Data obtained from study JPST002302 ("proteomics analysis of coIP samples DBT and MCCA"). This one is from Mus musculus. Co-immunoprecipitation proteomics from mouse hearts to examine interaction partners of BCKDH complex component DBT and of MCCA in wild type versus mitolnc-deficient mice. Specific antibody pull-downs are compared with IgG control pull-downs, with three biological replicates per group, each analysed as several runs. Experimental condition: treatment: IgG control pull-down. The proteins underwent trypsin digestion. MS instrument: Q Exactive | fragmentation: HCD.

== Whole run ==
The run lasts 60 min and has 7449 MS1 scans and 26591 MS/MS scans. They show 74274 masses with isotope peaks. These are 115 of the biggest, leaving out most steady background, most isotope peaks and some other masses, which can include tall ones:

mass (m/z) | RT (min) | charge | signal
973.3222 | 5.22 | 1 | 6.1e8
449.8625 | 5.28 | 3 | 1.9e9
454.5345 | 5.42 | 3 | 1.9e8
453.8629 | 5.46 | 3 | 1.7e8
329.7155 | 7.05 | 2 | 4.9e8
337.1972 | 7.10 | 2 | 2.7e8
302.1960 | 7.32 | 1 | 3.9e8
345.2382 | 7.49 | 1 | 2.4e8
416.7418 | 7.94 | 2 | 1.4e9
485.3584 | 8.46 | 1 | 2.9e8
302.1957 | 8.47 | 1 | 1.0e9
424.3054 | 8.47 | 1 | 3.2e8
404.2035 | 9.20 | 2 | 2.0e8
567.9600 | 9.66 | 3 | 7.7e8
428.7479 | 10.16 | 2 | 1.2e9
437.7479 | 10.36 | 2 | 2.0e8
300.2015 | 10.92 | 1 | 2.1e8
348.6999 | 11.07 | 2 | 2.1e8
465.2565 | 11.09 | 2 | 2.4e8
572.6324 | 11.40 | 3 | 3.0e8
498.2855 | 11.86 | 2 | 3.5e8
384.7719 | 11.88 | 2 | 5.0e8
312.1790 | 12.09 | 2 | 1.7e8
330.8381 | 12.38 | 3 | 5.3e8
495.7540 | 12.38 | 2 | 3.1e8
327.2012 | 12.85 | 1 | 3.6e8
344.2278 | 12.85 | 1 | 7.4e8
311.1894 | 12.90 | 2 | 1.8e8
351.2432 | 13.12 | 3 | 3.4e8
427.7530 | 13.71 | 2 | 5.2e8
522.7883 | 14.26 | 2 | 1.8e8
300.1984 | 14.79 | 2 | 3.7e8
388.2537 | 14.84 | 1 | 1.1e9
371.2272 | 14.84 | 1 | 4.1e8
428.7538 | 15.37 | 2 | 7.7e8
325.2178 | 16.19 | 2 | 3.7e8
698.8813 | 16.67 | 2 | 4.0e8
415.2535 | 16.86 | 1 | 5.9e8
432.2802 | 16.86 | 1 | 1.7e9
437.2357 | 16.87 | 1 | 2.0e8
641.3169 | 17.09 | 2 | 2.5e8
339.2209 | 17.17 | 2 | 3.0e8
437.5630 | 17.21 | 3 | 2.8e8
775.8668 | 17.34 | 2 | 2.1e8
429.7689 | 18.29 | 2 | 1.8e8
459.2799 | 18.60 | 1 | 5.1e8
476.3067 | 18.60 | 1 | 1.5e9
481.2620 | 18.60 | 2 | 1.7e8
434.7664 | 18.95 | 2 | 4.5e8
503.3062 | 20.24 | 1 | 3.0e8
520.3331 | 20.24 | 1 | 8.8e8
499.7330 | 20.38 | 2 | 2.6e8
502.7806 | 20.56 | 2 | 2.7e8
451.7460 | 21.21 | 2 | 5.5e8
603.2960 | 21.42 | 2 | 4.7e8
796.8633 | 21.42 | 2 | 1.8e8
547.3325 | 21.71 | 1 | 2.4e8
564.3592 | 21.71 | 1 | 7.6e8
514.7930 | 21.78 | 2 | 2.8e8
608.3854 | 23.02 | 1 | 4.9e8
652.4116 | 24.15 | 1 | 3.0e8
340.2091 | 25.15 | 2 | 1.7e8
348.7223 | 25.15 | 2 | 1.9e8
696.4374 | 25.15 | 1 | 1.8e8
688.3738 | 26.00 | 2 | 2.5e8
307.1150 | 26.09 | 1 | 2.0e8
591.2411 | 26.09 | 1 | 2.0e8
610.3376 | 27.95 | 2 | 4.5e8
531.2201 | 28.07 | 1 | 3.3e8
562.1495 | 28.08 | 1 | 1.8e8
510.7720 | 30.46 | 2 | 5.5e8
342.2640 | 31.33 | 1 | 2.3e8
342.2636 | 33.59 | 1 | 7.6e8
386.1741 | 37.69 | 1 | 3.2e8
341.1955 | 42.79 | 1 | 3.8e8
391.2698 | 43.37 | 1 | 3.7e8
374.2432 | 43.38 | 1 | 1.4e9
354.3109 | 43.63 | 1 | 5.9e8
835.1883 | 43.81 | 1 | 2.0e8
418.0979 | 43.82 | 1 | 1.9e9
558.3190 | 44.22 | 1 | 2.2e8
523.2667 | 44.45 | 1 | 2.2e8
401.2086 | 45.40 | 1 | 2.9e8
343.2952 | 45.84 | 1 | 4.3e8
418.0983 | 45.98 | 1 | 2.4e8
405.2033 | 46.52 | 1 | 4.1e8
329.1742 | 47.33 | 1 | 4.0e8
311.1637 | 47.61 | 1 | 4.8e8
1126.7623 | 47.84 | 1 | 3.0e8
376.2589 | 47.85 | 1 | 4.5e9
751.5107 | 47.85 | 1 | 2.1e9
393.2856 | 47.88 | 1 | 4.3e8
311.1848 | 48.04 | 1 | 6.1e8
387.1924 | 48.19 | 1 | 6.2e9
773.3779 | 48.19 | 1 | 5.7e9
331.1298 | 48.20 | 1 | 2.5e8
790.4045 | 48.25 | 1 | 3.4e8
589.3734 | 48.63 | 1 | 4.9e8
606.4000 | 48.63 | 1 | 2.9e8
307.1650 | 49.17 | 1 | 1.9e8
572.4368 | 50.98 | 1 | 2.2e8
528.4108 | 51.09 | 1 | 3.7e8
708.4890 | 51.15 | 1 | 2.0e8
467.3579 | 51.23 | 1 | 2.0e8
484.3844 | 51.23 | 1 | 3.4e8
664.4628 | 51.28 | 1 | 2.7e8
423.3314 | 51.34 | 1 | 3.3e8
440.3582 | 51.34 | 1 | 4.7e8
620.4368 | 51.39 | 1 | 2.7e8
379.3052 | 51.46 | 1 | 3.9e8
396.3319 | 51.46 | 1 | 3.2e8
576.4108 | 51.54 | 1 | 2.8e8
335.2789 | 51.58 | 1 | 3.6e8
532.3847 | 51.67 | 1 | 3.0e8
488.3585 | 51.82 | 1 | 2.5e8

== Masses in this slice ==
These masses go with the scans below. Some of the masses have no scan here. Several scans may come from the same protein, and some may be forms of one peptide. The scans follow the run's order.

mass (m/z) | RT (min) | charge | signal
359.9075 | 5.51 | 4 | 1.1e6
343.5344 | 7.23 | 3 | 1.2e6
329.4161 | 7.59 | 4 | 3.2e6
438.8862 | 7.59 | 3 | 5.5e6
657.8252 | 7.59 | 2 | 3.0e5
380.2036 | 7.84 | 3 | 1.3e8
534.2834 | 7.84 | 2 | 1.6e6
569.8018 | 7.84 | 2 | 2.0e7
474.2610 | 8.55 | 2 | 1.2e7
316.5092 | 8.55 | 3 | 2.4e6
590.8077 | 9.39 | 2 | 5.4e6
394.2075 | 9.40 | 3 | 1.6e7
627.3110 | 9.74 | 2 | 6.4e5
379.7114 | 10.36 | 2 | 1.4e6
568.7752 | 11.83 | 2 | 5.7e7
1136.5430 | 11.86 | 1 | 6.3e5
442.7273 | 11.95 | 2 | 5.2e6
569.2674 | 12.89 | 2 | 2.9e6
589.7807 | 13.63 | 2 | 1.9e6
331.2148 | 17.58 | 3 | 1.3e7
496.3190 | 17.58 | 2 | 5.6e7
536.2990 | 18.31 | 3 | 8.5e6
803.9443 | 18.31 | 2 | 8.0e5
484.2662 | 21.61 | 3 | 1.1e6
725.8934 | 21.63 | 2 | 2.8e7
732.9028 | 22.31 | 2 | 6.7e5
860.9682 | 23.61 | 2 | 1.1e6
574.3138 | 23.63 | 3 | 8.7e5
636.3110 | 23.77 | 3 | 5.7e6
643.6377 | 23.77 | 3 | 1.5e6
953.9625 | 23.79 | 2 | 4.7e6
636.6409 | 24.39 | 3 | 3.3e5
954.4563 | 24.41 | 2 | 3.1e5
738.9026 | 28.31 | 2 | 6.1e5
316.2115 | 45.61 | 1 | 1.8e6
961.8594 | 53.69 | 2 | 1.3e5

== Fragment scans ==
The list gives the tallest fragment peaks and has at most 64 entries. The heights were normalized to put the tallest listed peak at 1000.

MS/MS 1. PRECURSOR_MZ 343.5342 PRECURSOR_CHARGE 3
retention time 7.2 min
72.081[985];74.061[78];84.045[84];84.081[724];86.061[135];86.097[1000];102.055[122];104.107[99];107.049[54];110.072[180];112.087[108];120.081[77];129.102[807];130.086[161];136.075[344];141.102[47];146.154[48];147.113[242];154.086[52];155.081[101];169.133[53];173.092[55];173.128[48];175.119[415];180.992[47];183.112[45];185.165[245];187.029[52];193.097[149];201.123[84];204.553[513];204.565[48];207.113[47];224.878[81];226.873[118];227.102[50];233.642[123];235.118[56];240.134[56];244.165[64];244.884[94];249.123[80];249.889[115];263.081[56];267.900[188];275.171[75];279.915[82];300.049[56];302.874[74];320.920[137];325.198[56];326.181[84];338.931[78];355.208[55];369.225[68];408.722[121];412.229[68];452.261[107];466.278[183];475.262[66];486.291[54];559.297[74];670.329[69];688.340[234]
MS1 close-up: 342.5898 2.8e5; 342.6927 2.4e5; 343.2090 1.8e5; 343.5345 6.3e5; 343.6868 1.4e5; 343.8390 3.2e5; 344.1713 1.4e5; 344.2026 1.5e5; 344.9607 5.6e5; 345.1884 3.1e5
Proposed peptides:
1. VLKEFHGAK: 99%
From: Glutamine amidotransferase-like class 1 domain-containing protein 3, mitochondrial (Gatd3, Q9D172)
Marked peaks: imm(V) 72.08, y1²⁺ 74.06, imm(E-H2O) 84.05, imm(K-NH3) 84.08, imm(L/I) 86.10, imm(E) 102.06, imm(H) 110.07, imm(F) 120.08, y1-H2O 129.10, y1-NH3 130.09, y1 147.11, a2 185.17, y2-NH3 201.12, y3 275.17, y7²⁺ 408.72, y4 412.23, y5 559.30, y6-H2O 670.33, y6 688.34

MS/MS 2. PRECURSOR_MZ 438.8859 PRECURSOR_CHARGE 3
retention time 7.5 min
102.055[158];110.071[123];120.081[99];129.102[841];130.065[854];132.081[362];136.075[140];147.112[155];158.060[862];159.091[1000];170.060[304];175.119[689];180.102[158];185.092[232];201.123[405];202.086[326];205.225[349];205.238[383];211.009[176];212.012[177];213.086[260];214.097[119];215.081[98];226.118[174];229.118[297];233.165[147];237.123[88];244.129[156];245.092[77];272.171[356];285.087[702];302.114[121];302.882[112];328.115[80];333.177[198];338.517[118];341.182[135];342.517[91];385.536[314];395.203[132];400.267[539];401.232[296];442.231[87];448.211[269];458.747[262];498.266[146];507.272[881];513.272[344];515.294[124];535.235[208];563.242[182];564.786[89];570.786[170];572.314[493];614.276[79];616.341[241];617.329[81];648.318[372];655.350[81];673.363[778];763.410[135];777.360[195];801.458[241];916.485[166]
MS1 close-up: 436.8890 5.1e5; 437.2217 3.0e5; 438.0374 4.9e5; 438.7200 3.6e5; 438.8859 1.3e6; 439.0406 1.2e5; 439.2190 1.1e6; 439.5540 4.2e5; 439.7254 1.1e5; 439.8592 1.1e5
Proposed peptides:
1. WDPDKTGDKPR: 99%
From: Succinate dehydrogenase [ubiquinone] iron-sulfur subunit, mitochondrial (Sdhb, Q9CQA3)
Marked peaks: imm(W) 159.09, y1 175.12, y2 272.17, b2 302.11, DPD internal 328.12, y9³⁺ 338.52, PDK internal 341.18, y3 400.27, y7²⁺ 401.23, PDKT internal 442.23, y8²⁺ 458.75, y4-NH3 498.27, y9²⁺ 507.27, y4 515.29, y10²⁺ 564.79, y5 572.31, PDKTGD internal 614.28, y6-H2O 655.35, y6 673.36, y7 801.46, y8 916.49

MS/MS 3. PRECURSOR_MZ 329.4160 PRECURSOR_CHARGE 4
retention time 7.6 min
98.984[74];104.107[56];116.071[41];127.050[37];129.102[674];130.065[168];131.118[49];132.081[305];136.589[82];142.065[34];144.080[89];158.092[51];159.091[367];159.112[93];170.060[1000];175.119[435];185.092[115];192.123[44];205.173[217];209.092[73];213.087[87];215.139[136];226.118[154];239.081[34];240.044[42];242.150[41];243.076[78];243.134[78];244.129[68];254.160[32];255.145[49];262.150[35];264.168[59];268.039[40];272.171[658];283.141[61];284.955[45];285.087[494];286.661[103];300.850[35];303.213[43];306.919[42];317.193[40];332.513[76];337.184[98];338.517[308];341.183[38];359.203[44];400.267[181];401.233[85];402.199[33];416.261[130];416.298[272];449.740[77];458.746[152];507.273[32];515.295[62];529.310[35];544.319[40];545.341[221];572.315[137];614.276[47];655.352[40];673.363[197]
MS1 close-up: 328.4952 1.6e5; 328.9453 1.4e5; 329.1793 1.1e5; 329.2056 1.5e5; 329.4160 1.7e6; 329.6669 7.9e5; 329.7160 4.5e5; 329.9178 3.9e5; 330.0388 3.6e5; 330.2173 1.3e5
Same neutral mass as scan 2, in a different charge state and at about the same time. Shared peaks include that scan's y3, y4, y5, y6, y7²⁺, y8²⁺, y9²⁺ and y9³⁺.
Proposed peptides:
1. WDPDKTGDKPR: 99%
From: Succinate dehydrogenase [ubiquinone] iron-sulfur subunit, mitochondrial (Sdhb, Q9CQA3)
Marked peaks: y2²⁺ 136.59, y1-NH3 158.09, imm(W) 159.09, y1 175.12, y3-NH3²⁺ 192.12, y2-H2O 254.16, y2-NH3 255.15, y2 272.17, y5²⁺ 286.66, y6²⁺ 337.18, y9³⁺ 338.52, PDK internal 341.18, y3 400.27, y7²⁺ 401.23, DKTG internal 402.20, y8-H2O²⁺ 449.74, y8²⁺ 458.75, y9²⁺ 507.27, y4 515.30, y5 572.32, PDKTGD internal 614.28, y6-H2O 655.35, y6 673.36

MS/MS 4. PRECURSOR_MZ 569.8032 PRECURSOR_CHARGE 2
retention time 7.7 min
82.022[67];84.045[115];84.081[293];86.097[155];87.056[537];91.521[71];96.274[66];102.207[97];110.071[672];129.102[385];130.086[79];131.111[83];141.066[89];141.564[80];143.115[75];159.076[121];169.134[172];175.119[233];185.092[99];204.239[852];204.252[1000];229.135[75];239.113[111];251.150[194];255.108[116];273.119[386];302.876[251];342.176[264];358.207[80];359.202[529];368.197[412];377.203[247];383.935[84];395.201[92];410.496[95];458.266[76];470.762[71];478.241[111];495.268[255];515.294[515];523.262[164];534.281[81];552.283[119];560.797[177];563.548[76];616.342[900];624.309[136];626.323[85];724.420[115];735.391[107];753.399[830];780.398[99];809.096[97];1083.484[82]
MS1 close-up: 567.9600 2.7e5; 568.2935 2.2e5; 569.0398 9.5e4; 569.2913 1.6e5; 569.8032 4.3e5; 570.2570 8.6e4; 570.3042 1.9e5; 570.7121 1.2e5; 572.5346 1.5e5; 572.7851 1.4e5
Proposed peptides:
1. ASNLHTGVPSR: 99%
From: Immunoglobulin kappa chain variable 15-103 (Igkv15-103, A0A140T8P3)
Marked peaks: imm(L/I) 86.10, imm(N) 87.06, imm(H) 110.07, b2-H2O 141.07, b2 159.08, y1 175.12, PS internal 185.09, HT internal 239.11, LH internal 251.15, b3-H2O 255.11, b3 273.12, y3-NH3 342.18, y3 359.20, y7²⁺ 377.20, HTGV internal 395.20, y4 458.27, a5 495.27, y5 515.29, b5 523.26, y10²⁺ 534.28, p-H2O²⁺ 560.80, y6 616.34, b6 624.31, y7-H2O 735.39, y7 753.40, b8 780.40

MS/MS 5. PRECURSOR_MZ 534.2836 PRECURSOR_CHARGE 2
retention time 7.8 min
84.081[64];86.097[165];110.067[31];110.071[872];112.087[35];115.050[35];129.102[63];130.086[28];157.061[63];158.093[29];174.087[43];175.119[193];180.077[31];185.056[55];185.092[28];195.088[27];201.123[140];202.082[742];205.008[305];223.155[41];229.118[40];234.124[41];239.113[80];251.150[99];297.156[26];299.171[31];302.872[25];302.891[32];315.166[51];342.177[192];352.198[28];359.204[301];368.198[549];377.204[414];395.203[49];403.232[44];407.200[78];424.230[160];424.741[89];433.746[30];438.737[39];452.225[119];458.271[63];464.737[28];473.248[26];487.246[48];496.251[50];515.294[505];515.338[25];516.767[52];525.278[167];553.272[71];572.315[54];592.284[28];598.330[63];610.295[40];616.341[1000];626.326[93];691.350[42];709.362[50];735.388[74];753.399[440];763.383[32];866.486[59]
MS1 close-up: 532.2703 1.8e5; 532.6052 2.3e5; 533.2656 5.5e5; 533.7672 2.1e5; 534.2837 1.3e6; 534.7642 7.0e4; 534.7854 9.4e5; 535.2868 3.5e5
Against scan 4, this peptide measures about 71.04 Da lighter. The two peak together, so the shorter may have broken off the longer in the ion source. Shared peaks include scan 4's y1, y3, y4, y5, y6, y7 and y7²⁺. Shifted by that mass: scan 4's b3 to 202.08 (b2 here), b5 to 452.23 (b4 here), b6 to 553.27 (b5 here), b8 to 709.36 (b7 here).
Proposed peptides:
1. SNLHTGVPSR: 99%
From: Immunoglobulin kappa chain variable 15-103 (Igkv15-103, A0A140T8P3)
Marked peaks: imm(L/I) 86.10, imm(H) 110.07, imm(R-NH3) 112.09, y1-NH3 158.09, a2 174.09, y1 175.12, b2-NH3 185.06, PS internal 185.09, b2 202.08, LH-CO internal 223.16, HT internal 239.11, LH internal 251.15, b3-H2O 297.16, b3 315.17, y3-NH3 342.18, LHT internal 352.20, y3 359.20, y7-H2O²⁺ 368.20, y7²⁺ 377.20, HTGV internal 395.20, a4 424.23, y8-H2O²⁺ 424.74, y8²⁺ 433.75, b4 452.23, y4 458.27, y5 515.29, p-H2O²⁺ 525.28, b5 553.27, b6-H2O 592.28, y6-H2O 598.33, b6 610.30, y6 616.34, b7-H2O 691.35, b7 709.36, y7-H2O 735.39, y7 753.40, y8 866.49

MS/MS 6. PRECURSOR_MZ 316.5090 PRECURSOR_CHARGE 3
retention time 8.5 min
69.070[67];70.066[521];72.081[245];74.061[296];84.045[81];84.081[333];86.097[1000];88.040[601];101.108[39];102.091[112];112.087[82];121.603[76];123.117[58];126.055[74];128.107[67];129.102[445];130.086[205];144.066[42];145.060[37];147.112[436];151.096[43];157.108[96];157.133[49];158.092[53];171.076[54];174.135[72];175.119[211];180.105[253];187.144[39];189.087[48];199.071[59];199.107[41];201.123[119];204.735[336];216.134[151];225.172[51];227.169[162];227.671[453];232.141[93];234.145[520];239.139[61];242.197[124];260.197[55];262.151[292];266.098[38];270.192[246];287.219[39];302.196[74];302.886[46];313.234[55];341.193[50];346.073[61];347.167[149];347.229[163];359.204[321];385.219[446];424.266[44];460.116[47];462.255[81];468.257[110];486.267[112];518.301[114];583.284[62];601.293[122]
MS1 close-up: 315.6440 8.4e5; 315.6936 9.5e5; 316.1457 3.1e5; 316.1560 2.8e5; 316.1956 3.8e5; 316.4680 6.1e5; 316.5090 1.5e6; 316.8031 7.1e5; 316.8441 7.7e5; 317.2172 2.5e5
Proposed peptides:
1. RIDTDLSK: 99%
From: Succinate dehydrogenase [ubiquinone] iron-sulfur subunit, mitochondrial (Sdhb, Q9CQA3)
Marked peaks: y1²⁺ 74.06, imm(K-NH3) 84.08, imm(L/I) 86.10, imm(D) 88.04, imm(K) 101.11, imm(R-NH3) 112.09, y1-H2O 129.10, y1-NH3 130.09, y1 147.11, y2-H2O 216.13, y2 234.15, a2 242.20, b2 270.19, y3 347.23, b3 385.22, y4 462.26, b4-H2O 468.26, b4 486.27, b5-H2O 583.28, b5 601.29

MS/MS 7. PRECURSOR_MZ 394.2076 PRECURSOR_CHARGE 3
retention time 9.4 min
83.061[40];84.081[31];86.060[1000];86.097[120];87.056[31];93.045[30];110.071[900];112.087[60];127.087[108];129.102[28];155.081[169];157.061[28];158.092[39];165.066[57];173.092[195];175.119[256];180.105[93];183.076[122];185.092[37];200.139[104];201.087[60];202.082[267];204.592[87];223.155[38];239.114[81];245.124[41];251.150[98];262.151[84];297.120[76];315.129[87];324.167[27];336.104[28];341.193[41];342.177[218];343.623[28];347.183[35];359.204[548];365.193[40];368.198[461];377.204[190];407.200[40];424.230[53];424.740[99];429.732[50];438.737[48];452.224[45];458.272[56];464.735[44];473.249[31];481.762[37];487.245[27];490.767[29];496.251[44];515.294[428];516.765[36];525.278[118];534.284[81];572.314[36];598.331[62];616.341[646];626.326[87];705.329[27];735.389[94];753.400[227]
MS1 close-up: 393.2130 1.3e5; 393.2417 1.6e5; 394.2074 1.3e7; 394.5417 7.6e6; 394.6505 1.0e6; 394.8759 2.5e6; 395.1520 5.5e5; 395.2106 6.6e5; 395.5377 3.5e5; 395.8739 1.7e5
Against scan 4, this peptide measures about 42.01 Da heavier. Recurring here: scan 4's y1, y3, y4, y5, y6, y7, y7²⁺ and y10²⁺. Shifted by that mass: scan 4's b2 to 201.09, b3 to 315.13.
Proposed peptides:
1. (ac)-ASNLHTGVPSR: 90%
From: Immunoglobulin kappa chain variable 15-103 (Igkv15-103, A0A140T8P3)
Marked peaks: a1 86.06, imm(L/I) 86.10, imm(N) 87.06, imm(H) 110.07, imm(R-NH3) 112.09, y1-NH3 158.09, a2 173.09, y1 175.12, y3²⁺ 180.11, b2-H2O 183.08, PS internal 185.09, b2 201.09, SN internal 202.08, LH-CO internal 223.16, HT internal 239.11, y2-NH3 245.12, LH internal 251.15, y2 262.15, b3-H2O 297.12, b3 315.13, y3-H2O 341.19, y3-NH3 342.18, y3 359.20, NLH internal 365.19, y7-H2O²⁺ 368.20, y7²⁺ 377.20, y8-H2O²⁺ 424.74, SNLH internal 452.22, y4 458.27, y9-H2O²⁺ 481.76, y9²⁺ 490.77, y5 515.29, y10-H2O²⁺ 525.28, y10²⁺ 534.28, y6-H2O 598.33, y6 616.34, b7-H2O 705.33, y7-H2O 735.39, y7 753.40

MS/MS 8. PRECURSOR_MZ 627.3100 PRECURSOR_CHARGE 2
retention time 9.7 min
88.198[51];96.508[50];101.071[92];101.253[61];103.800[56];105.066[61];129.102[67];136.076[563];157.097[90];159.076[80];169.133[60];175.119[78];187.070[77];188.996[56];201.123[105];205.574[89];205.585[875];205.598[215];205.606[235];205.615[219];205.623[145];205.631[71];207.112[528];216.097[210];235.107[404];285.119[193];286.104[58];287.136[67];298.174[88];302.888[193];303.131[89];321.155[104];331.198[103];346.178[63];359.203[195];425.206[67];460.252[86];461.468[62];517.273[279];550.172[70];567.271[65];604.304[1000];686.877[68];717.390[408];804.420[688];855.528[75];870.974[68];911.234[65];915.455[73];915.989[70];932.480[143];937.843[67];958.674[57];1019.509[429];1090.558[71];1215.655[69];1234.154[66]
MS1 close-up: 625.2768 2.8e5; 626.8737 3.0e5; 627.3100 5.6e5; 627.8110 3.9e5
Proposed peptides:
1. YASQSISGTPSR: 75%
Marked peaks: imm(Q) 101.07, imm(Y) 136.08, AS internal 159.08, y1 175.12, SI internal 201.12, a2 207.11, SQ internal 216.10, b2 235.11, SQS-H2O internal 285.12, ASQ internal 287.14, SQS internal 303.13, y3 359.20, y4 460.25, y5 517.27, y6 604.30, y7 717.39, y8 804.42, y9-NH3 915.46, y9 932.48, y10 1019.51, y11 1090.56

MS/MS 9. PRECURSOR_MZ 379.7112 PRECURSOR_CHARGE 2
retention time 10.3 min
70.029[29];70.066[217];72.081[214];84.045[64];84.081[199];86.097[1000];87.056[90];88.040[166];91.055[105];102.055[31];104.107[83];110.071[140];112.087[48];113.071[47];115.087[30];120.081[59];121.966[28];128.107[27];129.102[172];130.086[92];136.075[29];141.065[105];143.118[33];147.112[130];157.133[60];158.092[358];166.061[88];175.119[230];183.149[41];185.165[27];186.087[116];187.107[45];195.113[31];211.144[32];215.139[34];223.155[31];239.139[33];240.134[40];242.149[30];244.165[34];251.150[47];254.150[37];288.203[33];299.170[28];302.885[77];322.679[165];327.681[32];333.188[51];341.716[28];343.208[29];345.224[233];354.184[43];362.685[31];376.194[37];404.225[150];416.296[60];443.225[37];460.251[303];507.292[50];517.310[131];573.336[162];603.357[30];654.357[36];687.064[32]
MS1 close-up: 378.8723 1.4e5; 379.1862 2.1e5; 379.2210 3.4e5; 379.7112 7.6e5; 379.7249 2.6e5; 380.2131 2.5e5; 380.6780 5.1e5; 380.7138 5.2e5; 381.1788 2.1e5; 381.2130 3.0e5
Proposed peptides:
1. NALN(deam)GIR: 98%
From: RNA-binding protein with multiple splicing (Rbpms, Q9WVB0) (or a close relative)
Marked peaks: imm(L/I) 86.10, a1 87.06, imm(R-NH3) 112.09, a2 158.09, y1 175.12, b2 186.09, y2 288.20, b3 299.17, y3 345.22, y4-NH3 443.23, y4 460.25, y5 573.34

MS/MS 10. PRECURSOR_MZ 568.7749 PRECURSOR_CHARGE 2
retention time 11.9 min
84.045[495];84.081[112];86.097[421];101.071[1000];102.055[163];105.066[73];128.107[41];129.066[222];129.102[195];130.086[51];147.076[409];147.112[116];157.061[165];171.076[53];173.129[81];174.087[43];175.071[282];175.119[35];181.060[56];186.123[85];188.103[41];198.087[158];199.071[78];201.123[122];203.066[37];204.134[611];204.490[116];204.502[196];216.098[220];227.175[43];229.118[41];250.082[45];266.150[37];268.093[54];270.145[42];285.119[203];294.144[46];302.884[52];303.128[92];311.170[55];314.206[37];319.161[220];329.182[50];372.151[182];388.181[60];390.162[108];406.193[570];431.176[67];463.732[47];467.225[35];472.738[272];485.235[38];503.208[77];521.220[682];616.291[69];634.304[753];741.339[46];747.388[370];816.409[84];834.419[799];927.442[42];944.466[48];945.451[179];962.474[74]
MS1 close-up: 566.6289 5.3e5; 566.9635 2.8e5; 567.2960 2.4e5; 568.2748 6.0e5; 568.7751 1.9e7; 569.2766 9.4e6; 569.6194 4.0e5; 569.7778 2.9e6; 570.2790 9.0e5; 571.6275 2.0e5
Proposed peptides:
1. SSQSLLDSDGK: 99%
From: Anti-acid phosphatase variable light chain 11 (A2MY50)
Marked peaks: imm(Q-NH3) 84.05, imm(K-NH3) 84.08, imm(L/I) 86.10, imm(Q) 101.07, y1-H2O 129.10, y1-NH3 130.09, a2 147.08, y1 147.11, b2-H2O 157.06, SL-CO internal 173.13, b2 175.07, y2-H2O 186.12, SQ-CO internal 188.10, SQ-H2O internal 198.09, SL internal 201.12, DS internal 203.07, y2 204.13, SQ internal 216.10, LL internal 227.18, LD internal 229.12, b3-H2O 285.12, b3 303.13, QSL-H2O internal 311.17, SLL internal 314.21, y3 319.16, QSL internal 329.18, b4-H2O 372.15, y4-H2O 388.18, b4 390.16, y4 406.19, LDSD internal 431.18, y9-H2O²⁺ 472.74, b5-H2O 485.24, y5-H2O 503.21, y5 521.22, y6-H2O 616.29, y6 634.30, y7 747.39, y8-H2O 816.41, y8 834.42, y9-H2O 944.47, y9-NH3 945.45, y9 962.47

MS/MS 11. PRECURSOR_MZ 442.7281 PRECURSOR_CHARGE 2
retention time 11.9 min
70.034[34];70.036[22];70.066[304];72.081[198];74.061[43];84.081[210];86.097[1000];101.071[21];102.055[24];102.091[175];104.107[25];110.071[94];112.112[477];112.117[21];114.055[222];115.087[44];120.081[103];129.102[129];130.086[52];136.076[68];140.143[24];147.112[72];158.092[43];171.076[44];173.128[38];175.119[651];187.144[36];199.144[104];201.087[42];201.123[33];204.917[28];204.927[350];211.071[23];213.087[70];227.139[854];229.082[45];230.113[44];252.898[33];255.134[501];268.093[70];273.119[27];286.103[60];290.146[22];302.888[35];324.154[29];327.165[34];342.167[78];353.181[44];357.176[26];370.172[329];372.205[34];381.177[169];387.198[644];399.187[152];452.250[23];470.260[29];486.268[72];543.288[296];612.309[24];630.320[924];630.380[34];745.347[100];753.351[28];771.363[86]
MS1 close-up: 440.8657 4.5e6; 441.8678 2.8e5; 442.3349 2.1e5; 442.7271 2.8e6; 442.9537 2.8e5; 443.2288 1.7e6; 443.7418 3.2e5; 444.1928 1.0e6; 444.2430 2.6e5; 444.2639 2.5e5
Proposed peptides:
1. (+26)-LDSGVPDR: 85%
From: Anti-acid phosphatase variable light chain 11 (A2MY50)
Marked peaks: imm(P) 70.07, imm(V) 72.08, imm(L/I) 86.10, a1 112.11, y1-NH3 158.09, y1 175.12, PD internal 213.09, a2 227.14, b2 255.13, y2-NH3 273.12, y2 290.15, b3-H2O 324.15, b3 342.17, y3-NH3 370.17, b4-H2O 381.18, y3 387.20, b4 399.19, y4 486.27, y5 543.29, y6-H2O 612.31, y6 630.32, y7 745.35

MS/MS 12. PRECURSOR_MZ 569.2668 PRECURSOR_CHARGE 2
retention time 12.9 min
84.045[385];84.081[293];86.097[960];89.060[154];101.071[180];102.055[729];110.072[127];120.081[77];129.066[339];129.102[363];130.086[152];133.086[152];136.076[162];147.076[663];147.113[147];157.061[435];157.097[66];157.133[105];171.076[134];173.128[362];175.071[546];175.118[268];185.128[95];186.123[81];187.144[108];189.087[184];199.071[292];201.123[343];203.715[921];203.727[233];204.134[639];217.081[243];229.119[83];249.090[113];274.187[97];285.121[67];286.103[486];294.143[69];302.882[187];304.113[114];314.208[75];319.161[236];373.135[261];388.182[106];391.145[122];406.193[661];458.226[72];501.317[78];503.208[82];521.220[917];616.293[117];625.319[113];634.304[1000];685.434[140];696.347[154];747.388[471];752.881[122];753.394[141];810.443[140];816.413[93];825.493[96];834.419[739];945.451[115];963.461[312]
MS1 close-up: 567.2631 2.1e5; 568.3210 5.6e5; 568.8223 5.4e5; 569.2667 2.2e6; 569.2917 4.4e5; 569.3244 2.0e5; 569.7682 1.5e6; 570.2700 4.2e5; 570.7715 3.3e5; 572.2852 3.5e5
Relative to scan 10, the neutral mass is about 0.98 Da heavier. Recurring here: scan 10's y1, y2, y3, y4, y5, y6, y7 and y8. Moved by the same mass: scan 10's b3 to 304.11, b4 to 391.15, y9 to 963.46.
Proposed peptides:
1. SSQ(deam)SLLDSDGK: 99%
From: Anti-acid phosphatase variable light chain 11 (A2MY50)
Marked peaks: imm(K-NH3) 84.08, imm(L/I) 86.10, y1-H2O 129.10, y1-NH3 130.09, a2 147.08, y1 147.11, b2-H2O 157.06, SL-CO internal 173.13, b2 175.07, y2-H2O 186.12, SQ(deam)-CO internal 189.09, SQ(deam)-H2O internal 199.07, SL internal 201.12, y2 204.13, SQ(deam) internal 217.08, LD internal 229.12, b3-H2O 286.10, b3 304.11, SLL internal 314.21, y3 319.16, b4-H2O 373.14, y4-H2O 388.18, b4 391.15, y4 406.19, y5-H2O 503.21, y5 521.22, y6-H2O 616.29, y6 634.30, y7 747.39, y8-H2O 816.41, y8 834.42, y9-H2O 945.45, y9 963.46

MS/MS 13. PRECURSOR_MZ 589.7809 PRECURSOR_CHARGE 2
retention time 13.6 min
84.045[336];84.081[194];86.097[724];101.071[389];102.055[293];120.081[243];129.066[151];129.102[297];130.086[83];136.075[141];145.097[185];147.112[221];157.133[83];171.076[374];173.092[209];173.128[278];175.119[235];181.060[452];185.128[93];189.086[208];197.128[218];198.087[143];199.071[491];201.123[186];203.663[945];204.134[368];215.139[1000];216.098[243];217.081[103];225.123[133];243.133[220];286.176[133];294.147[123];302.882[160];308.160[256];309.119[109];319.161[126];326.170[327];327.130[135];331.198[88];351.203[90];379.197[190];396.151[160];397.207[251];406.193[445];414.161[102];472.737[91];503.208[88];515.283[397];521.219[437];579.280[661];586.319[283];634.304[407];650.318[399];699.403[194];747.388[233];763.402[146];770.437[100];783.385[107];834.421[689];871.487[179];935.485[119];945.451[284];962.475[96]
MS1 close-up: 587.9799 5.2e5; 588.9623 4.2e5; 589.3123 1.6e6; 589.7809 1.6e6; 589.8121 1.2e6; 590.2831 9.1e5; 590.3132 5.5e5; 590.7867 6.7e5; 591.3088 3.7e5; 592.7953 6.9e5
Relative to scan 10, this peptide measures about 42.01 Da heavier. Recurring here: scan 10's y2, y3, y4, y5, y6, y7, y8 and y9. Shifted by that mass: that scan's b2 to 217.08.
Proposed peptides:
1. (ac)-SSQSLLDSDGK: 80%
From: Anti-acid phosphatase variable light chain 11 (A2MY50), if the peptide is right
Marked peaks: imm(Q-NH3) 84.05, imm(K-NH3) 84.08, imm(L/I) 86.10, imm(Q) 101.07, a1 102.06, y1-H2O 129.10, y1-NH3 130.09, y1 147.11, a2 189.09, b2-H2O 199.07, y2 204.13, b2 217.08, y3 319.16, b3-H2O 327.13, y4 406.19, b4-H2O 414.16, y9-H2O²⁺ 472.74, y5-H2O 503.21, y5 521.22, y6 634.30, y7 747.39, y8 834.42, y9-NH3 945.45, y9 962.48

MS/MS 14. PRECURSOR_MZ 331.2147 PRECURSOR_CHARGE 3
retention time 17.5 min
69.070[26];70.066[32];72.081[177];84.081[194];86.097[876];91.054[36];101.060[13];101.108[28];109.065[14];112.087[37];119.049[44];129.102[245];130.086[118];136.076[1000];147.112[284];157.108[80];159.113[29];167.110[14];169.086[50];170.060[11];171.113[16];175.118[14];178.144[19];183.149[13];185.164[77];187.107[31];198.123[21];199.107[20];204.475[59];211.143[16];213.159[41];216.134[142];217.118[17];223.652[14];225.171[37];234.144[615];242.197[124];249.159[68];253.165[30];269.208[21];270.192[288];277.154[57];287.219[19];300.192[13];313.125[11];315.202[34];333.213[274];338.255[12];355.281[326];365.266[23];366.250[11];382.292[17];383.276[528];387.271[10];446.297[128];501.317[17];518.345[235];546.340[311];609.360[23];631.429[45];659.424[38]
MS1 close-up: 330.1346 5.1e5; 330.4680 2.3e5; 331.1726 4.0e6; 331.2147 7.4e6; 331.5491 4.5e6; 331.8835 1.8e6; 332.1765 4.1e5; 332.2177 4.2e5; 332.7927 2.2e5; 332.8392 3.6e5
Proposed peptides:
1. RLIYLVSK: 99%
From: Anti-acid phosphatase variable light chain 11 (A2MY50)
Marked peaks: imm(V) 72.08, imm(K-NH3) 84.08, imm(L/I) 86.10, imm(K) 101.11, y2-NH3²⁺ 109.07, imm(R-NH3) 112.09, y1-H2O 129.10, y1-NH3 130.09, imm(Y) 136.08, y1 147.11, VS-CO internal 159.11, y3²⁺ 167.11, LV-CO internal 185.16, VS internal 187.11, LV internal 213.16, y2-H2O 216.13, y2-NH3 217.12, y4²⁺ 223.65, y2 234.14, a2 242.20, IY-CO internal 249.16, b2-NH3 253.17, b2 270.19, IY internal 277.15, LVS internal 300.19, y3-H2O 315.20, y3 333.21, a3 355.28, b3-H2O 365.27, b3-NH3 366.25, b3 383.28, y4 446.30, a4 518.35, b4 546.34, y5 609.36, a5 631.43, b5 659.42

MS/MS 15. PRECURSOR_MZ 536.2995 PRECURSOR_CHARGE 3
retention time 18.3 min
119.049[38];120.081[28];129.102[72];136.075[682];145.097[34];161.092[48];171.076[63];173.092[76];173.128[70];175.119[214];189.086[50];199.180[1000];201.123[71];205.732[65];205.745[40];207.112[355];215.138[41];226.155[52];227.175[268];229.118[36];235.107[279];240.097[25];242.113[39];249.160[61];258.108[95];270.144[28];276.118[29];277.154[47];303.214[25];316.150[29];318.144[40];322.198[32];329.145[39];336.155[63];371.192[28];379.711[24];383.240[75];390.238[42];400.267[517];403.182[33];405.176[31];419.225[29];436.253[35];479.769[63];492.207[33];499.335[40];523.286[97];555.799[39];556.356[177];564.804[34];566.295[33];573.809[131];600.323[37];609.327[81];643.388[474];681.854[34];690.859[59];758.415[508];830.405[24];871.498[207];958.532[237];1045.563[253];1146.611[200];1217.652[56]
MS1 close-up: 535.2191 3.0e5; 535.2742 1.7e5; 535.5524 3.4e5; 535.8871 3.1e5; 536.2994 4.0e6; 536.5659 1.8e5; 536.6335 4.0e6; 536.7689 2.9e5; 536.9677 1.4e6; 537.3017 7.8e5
Proposed peptides:
1. LIYATSSLDSGVPKR: 99%
From: Immunoglobulin kappa chain variable 9-120 (Igkv9-120, P01639)
Marked peaks: imm(Y) 136.08, AT-CO internal 145.10, TS-CO internal 161.09, TS-H2O internal 171.08, AT internal 173.09, SL-CO internal 173.13, y1 175.12, TS internal 189.09, a2 199.18, SL internal 201.12, YA-CO internal 207.11, PK internal 226.16, b2 227.18, LD internal 229.12, YA internal 235.11, IY-CO internal 249.16, TSS-H2O internal 258.11, TSS internal 276.12, IY internal 277.15, y2 303.21, SLD internal 316.15, YAT-H2O internal 318.14, y6²⁺ 322.20, YAT internal 336.16, y7²⁺ 379.71, y3-NH3 383.24, b3 390.24, y3 400.27, SSLD internal 403.18, y8²⁺ 436.25, y9²⁺ 479.77, y4 499.34, y10²⁺ 523.29, y5 556.36, y11-H2O²⁺ 564.80, y11²⁺ 573.81, y12-H2O²⁺ 600.32, y12²⁺ 609.33, y6 643.39, y13-H2O²⁺ 681.85, y13²⁺ 690.86, y7 758.42, y8 871.50, y9 958.53, y10 1045.56, y11 1146.61, y12 1217.65

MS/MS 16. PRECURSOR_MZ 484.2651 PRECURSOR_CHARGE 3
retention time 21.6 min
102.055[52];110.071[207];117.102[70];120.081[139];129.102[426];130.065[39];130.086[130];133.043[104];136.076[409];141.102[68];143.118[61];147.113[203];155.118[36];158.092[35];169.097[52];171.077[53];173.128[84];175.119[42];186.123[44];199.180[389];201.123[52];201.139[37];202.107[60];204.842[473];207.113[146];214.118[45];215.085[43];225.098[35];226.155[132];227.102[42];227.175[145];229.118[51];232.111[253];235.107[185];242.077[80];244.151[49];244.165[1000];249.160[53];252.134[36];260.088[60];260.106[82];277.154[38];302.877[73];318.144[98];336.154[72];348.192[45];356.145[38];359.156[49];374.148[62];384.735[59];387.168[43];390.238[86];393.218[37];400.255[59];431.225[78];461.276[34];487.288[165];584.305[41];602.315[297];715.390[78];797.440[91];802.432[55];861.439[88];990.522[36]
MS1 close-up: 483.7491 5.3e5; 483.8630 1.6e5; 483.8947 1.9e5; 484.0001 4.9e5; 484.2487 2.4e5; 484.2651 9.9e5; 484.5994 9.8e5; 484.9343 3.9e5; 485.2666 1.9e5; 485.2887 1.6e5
Compared with scan 15, the neutral mass is about 156.10 Da lighter. The peaks in common include scan 15's b2 and b3. Moved by the same mass, divided by the ion's charge: that scan's y2 to 147.11 (y1 here), y3 to 244.17 (y2 here), y5 to 400.26 (y4 here), y6 to 487.29 (y5 here), y6²⁺ to 244.15 (y5²⁺ here).
Proposed peptides:
1. LIYATSSLDSGVPK: 99%
From: Immunoglobulin kappa chain variable 9-120 (Igkv9-120, P01639)
Marked peaks: y1-H2O 129.10, y1-NH3 130.09, imm(Y) 136.08, y1 147.11, SL-CO internal 173.13, a2 199.18, SL internal 201.12, YA-CO internal 207.11, y2-H2O 226.16, b2 227.18, LD internal 229.12, YA internal 235.11, DSG-H2O internal 242.08, y5²⁺ 244.15, y2 244.17, IY-CO internal 249.16, DSG internal 260.09, IY internal 277.15, YAT-H2O internal 318.14, YAT internal 336.15, IYA internal 348.19, DSGV internal 359.16, b3 390.24, y4 400.26, b4 461.28, y5 487.29, y6-H2O 584.31, y6 602.32, y8 802.43

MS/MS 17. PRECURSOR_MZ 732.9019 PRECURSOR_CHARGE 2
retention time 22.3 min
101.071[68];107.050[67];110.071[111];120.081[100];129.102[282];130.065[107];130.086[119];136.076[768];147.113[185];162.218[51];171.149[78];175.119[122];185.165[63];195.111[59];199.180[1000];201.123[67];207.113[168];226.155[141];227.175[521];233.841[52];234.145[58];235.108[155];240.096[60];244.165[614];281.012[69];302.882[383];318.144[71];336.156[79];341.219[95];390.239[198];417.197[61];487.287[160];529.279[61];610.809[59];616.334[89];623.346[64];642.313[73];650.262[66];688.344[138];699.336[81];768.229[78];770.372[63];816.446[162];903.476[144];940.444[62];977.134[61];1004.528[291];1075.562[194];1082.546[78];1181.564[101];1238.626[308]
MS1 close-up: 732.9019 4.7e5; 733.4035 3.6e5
Proposed peptides: no reliable match

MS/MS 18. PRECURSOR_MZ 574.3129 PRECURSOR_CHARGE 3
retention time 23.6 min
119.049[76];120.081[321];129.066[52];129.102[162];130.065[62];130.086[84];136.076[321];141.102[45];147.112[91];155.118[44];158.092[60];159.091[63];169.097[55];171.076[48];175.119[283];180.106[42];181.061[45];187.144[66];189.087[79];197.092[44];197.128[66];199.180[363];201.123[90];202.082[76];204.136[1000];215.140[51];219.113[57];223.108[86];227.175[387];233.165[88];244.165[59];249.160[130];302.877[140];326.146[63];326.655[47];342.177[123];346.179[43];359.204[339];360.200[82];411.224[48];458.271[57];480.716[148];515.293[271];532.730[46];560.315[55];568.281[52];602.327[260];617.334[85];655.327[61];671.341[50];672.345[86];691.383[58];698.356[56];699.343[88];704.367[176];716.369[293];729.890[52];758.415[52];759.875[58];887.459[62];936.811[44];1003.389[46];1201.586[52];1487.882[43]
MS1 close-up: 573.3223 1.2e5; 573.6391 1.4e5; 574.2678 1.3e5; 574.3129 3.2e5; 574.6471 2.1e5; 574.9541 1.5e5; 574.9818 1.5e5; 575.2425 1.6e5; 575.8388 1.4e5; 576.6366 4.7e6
Proposed peptides:
1. LLIYSTSNLNSGVPSR: 90%
From: Immunoglobulin kappa variable 9-123 (Igkv9-123, A0A140T8N8)
Marked peaks: imm(Y) 136.08, y1-NH3 158.09, y1 175.12, y3²⁺ 180.11, a2 199.18, b2 227.18, y3-NH3 342.18, y3 359.20, y4 458.27, y5 515.29, y6 602.33, y7-H2O 698.36, y7-NH3 699.34, y7 716.37, y12-NH3 1201.59

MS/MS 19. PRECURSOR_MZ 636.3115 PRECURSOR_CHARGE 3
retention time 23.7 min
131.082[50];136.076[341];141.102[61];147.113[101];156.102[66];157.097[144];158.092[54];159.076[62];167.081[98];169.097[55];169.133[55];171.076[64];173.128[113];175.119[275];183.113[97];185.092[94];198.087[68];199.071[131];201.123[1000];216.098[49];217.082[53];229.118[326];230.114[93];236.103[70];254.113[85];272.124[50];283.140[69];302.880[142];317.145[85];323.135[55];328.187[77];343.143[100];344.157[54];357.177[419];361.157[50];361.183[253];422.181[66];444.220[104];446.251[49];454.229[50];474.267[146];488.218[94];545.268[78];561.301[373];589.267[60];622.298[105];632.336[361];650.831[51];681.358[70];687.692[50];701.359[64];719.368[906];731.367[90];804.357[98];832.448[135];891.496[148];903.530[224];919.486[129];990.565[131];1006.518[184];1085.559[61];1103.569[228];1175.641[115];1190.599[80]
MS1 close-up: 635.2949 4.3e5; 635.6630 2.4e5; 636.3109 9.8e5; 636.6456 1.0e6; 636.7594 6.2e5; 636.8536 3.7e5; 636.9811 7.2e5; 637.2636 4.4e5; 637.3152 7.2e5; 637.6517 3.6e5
Proposed peptides:
1. DIQMTQSPSSLSASLGER: 99%
From: Immunoglobulin kappa chain variable 9-120 (Igkv9-120, P01639) (or a close relative)
Marked peaks: SA-CO internal 131.08, SP-CO internal 157.10, y1-NH3 158.09, SA internal 159.08, SP-H2O internal 167.08, y1 175.12, SP internal 185.09, QS-H2O internal 198.09, a2 201.12, QS internal 216.10, b2 229.12, TQ internal 230.11, SPS-H2O internal 254.11, SPS internal 272.12, TQS internal 317.15, QMT-H2O internal 343.14, y3-NH3 344.16, b3 357.18, QMT internal 361.16, y3 361.18, y4 474.27, b4 488.22, y5 561.30, b5 589.27, y6 632.34, y13-H2O²⁺ 650.83, y7-H2O 701.36, y7 719.37, b7 804.36, y8 832.45, y9 919.49, y10 1006.52, y11-H2O 1085.56, y11 1103.57, y12 1190.60

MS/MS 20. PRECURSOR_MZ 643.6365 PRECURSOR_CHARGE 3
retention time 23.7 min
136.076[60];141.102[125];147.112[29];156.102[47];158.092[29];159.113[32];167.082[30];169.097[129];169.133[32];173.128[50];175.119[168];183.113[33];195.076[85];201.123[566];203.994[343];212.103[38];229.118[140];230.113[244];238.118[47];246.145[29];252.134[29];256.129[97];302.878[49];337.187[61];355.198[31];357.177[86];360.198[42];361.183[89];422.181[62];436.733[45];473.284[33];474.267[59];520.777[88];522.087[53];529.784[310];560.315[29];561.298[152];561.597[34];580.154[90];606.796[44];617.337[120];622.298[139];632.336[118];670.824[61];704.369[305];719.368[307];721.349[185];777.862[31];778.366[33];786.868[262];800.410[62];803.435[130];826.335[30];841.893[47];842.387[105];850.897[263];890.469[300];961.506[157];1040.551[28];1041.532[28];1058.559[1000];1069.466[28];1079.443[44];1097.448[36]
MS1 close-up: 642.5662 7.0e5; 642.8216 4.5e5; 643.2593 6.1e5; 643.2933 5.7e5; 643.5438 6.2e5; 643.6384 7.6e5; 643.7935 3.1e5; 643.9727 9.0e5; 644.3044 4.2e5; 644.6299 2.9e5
Proposed peptides: unknown

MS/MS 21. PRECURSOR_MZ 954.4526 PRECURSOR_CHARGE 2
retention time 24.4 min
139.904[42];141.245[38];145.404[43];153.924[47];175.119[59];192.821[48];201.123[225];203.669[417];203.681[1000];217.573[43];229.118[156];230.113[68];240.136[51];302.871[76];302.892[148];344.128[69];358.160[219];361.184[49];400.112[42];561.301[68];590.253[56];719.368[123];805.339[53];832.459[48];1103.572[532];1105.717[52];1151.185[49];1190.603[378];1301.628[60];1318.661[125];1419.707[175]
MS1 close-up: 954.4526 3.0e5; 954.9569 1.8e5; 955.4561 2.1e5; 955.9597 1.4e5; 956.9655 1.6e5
Against scan 19, this peptide measures about 0.98 Da heavier. Recurring here: scan 19's b2, y1, y3, y5, y7, y8, y11 and y12. Moved by the same mass: scan 19's b3 to 358.16, b5 to 590.25, b7 to 805.34.
Proposed peptides:
1. DIQ(deam)MTQSPSSLSASLGER: 99%
From: Immunoglobulin kappa chain variable 9-120 (Igkv9-120, P01639) (or a close relative)
Marked peaks: y1 175.12, a2 201.12, b2 229.12, TQ internal 230.11, b3 358.16, y3 361.18, y5 561.30, b5 590.25, y7 719.37, b7 805.34, y8 832.46, y11 1103.57, y12 1190.60, y13-NH3 1301.63, y13 1318.66, y14 1419.71

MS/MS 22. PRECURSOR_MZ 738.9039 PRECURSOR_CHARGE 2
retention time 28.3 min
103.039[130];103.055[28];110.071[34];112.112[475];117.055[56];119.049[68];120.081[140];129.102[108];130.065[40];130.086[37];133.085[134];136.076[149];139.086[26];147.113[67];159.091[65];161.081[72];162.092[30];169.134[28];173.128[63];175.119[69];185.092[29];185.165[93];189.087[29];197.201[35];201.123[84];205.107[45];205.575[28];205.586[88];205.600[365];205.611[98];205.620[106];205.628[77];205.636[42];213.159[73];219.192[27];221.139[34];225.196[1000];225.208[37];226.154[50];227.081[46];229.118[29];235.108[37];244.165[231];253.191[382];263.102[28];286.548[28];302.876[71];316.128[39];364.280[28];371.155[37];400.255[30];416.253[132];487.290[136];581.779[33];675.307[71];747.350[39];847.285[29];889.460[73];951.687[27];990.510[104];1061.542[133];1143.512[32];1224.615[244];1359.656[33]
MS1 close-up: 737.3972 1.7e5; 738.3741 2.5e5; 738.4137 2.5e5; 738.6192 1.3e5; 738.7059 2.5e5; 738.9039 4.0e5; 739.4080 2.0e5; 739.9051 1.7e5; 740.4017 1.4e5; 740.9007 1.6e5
Compared with scan 16, the neutral mass is about 26.02 Da heavier. Recurring here: scan 16's y1, y2 and y4. Shifted by that mass: scan 16's b2 to 253.19, b3 to 416.25, b4 to 487.29.
Proposed peptides:
1. (+26)-LIYATSSLDSGVPK: 85%
From: Immunoglobulin kappa chain variable 9-120 (Igkv9-120, P01639)
Marked peaks: a1 112.11, y1-H2O 129.10, y1-NH3 130.09, imm(Y) 136.08, y1 147.11, SL-CO internal 173.13, TS internal 189.09, SL internal 201.12, a2 225.20, y2-H2O 226.15, LD internal 229.12, YA internal 235.11, y2 244.17, b2 253.19, y4 400.26, b3 416.25, b4 487.29, y9 889.46, b9 990.51, y11 1061.54, y12 1224.62

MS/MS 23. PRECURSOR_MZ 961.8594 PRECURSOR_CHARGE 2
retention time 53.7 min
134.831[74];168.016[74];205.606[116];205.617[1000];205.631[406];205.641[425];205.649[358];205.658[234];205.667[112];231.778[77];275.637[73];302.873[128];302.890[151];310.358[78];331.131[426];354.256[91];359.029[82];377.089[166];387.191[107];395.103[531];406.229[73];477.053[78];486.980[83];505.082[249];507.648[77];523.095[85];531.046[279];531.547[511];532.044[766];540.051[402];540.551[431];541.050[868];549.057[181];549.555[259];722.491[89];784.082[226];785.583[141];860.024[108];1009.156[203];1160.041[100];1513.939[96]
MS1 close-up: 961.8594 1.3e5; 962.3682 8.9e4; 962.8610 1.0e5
Proposed peptides: none found

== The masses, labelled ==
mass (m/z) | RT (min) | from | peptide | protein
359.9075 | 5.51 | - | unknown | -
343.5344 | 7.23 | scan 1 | VLKEFHGAK | Gatd3
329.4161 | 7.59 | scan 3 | WDPDKTGDKPR | Sdhb
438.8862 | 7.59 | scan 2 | WDPDKTGDKPR | Sdhb
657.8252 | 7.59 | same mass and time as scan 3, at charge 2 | WDPDKTGDKPR | Sdhb
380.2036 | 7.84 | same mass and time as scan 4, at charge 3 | ASNLHTGVPSR | Igkv15-103
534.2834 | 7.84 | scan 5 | SNLHTGVPSR | Igkv15-103
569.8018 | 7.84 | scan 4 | ASNLHTGVPSR | Igkv15-103
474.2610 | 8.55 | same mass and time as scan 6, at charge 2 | RIDTDLSK | Sdhb
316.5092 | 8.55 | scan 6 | RIDTDLSK | Sdhb
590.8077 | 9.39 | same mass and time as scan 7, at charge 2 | (ac)-ASNLHTGVPSR | Igkv15-103
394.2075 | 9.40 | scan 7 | (ac)-ASNLHTGVPSR | Igkv15-103
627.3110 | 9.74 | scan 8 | YASQSISGTPSR (uncertain) | -
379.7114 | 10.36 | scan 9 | NALN(deam)GIR | Rbpms (or a close relative)
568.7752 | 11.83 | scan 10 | SSQSLLDSDGK | Anti-acid phosphatase variable light chain 11 (A2MY50)
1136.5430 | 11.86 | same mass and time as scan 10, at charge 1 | SSQSLLDSDGK | Anti-acid phosphatase variable light chain 11 (A2MY50)
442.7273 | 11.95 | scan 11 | (+26)-LDSGVPDR | Anti-acid phosphatase variable light chain 11 (A2MY50)
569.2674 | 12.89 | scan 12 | SSQ(deam)SLLDSDGK | Anti-acid phosphatase variable light chain 11 (A2MY50)
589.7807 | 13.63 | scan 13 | (ac)-SSQSLLDSDGK (uncertain) | Anti-acid phosphatase variable light chain 11 (A2MY50), if the peptide is right
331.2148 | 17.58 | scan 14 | RLIYLVSK | Anti-acid phosphatase variable light chain 11 (A2MY50)
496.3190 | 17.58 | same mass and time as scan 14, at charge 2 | RLIYLVSK | Anti-acid phosphatase variable light chain 11 (A2MY50)
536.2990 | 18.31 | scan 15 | LIYATSSLDSGVPKR | Igkv9-120
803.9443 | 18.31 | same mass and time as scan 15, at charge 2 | LIYATSSLDSGVPKR | Igkv9-120
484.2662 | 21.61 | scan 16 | LIYATSSLDSGVPK | Igkv9-120
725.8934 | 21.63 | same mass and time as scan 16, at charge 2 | LIYATSSLDSGVPK | Igkv9-120
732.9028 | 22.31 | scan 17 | unknown | -
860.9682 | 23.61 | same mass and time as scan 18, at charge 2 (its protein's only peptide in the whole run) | LLIYSTSNLNSGVPSR | Igkv9-123 (rests on one peptide)
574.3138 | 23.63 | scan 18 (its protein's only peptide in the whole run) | LLIYSTSNLNSGVPSR | Igkv9-123 (rests on one peptide)
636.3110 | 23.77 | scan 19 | DIQMTQSPSSLSASLGER | Igkv9-120 (or a close relative)
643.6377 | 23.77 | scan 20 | unknown | -
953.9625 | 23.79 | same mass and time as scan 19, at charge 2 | DIQMTQSPSSLSASLGER | Igkv9-120 (or a close relative)
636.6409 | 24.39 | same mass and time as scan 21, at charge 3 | DIQ(deam)MTQSPSSLSASLGER | Igkv9-120 (or a close relative)
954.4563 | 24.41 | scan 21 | DIQ(deam)MTQSPSSLSASLGER | Igkv9-120 (or a close relative)
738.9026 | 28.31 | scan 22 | (+26)-LIYATSSLDSGVPK | Igkv9-120
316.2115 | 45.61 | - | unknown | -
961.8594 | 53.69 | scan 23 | unknown | -

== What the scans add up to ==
- Scans 2, 3 and 6: 2 peptides of Succinate dehydrogenase [ubiquinone] iron-sulfur subunit, mitochondrial (Sdhb, Q9CQA3). These scans cover residues 49-59 and 118-125 of its 282 residues.
- Scans 4, 5 and 7: 2 peptides of Immunoglobulin kappa chain variable 15-103 (Igkv15-103, A0A140T8P3). These scans cover residues 71-81 of its 115 residues.
- Scans 10, 11, 12 and 14: 3 peptides of Anti-acid phosphatase variable light chain 11 (A2MY50). These scans cover residues 25-35 and 51-66 of its 114 residues. Scan 13 may belong here too.
- Scans 15, 16, 19, 21 and 22: 3 peptides of Immunoglobulin kappa chain variable 9-120 (Igkv9-120, P01639). These scans cover residues 23-40 and 69-83 of its 130 residues. 1 of the peptides could also come from a close relative.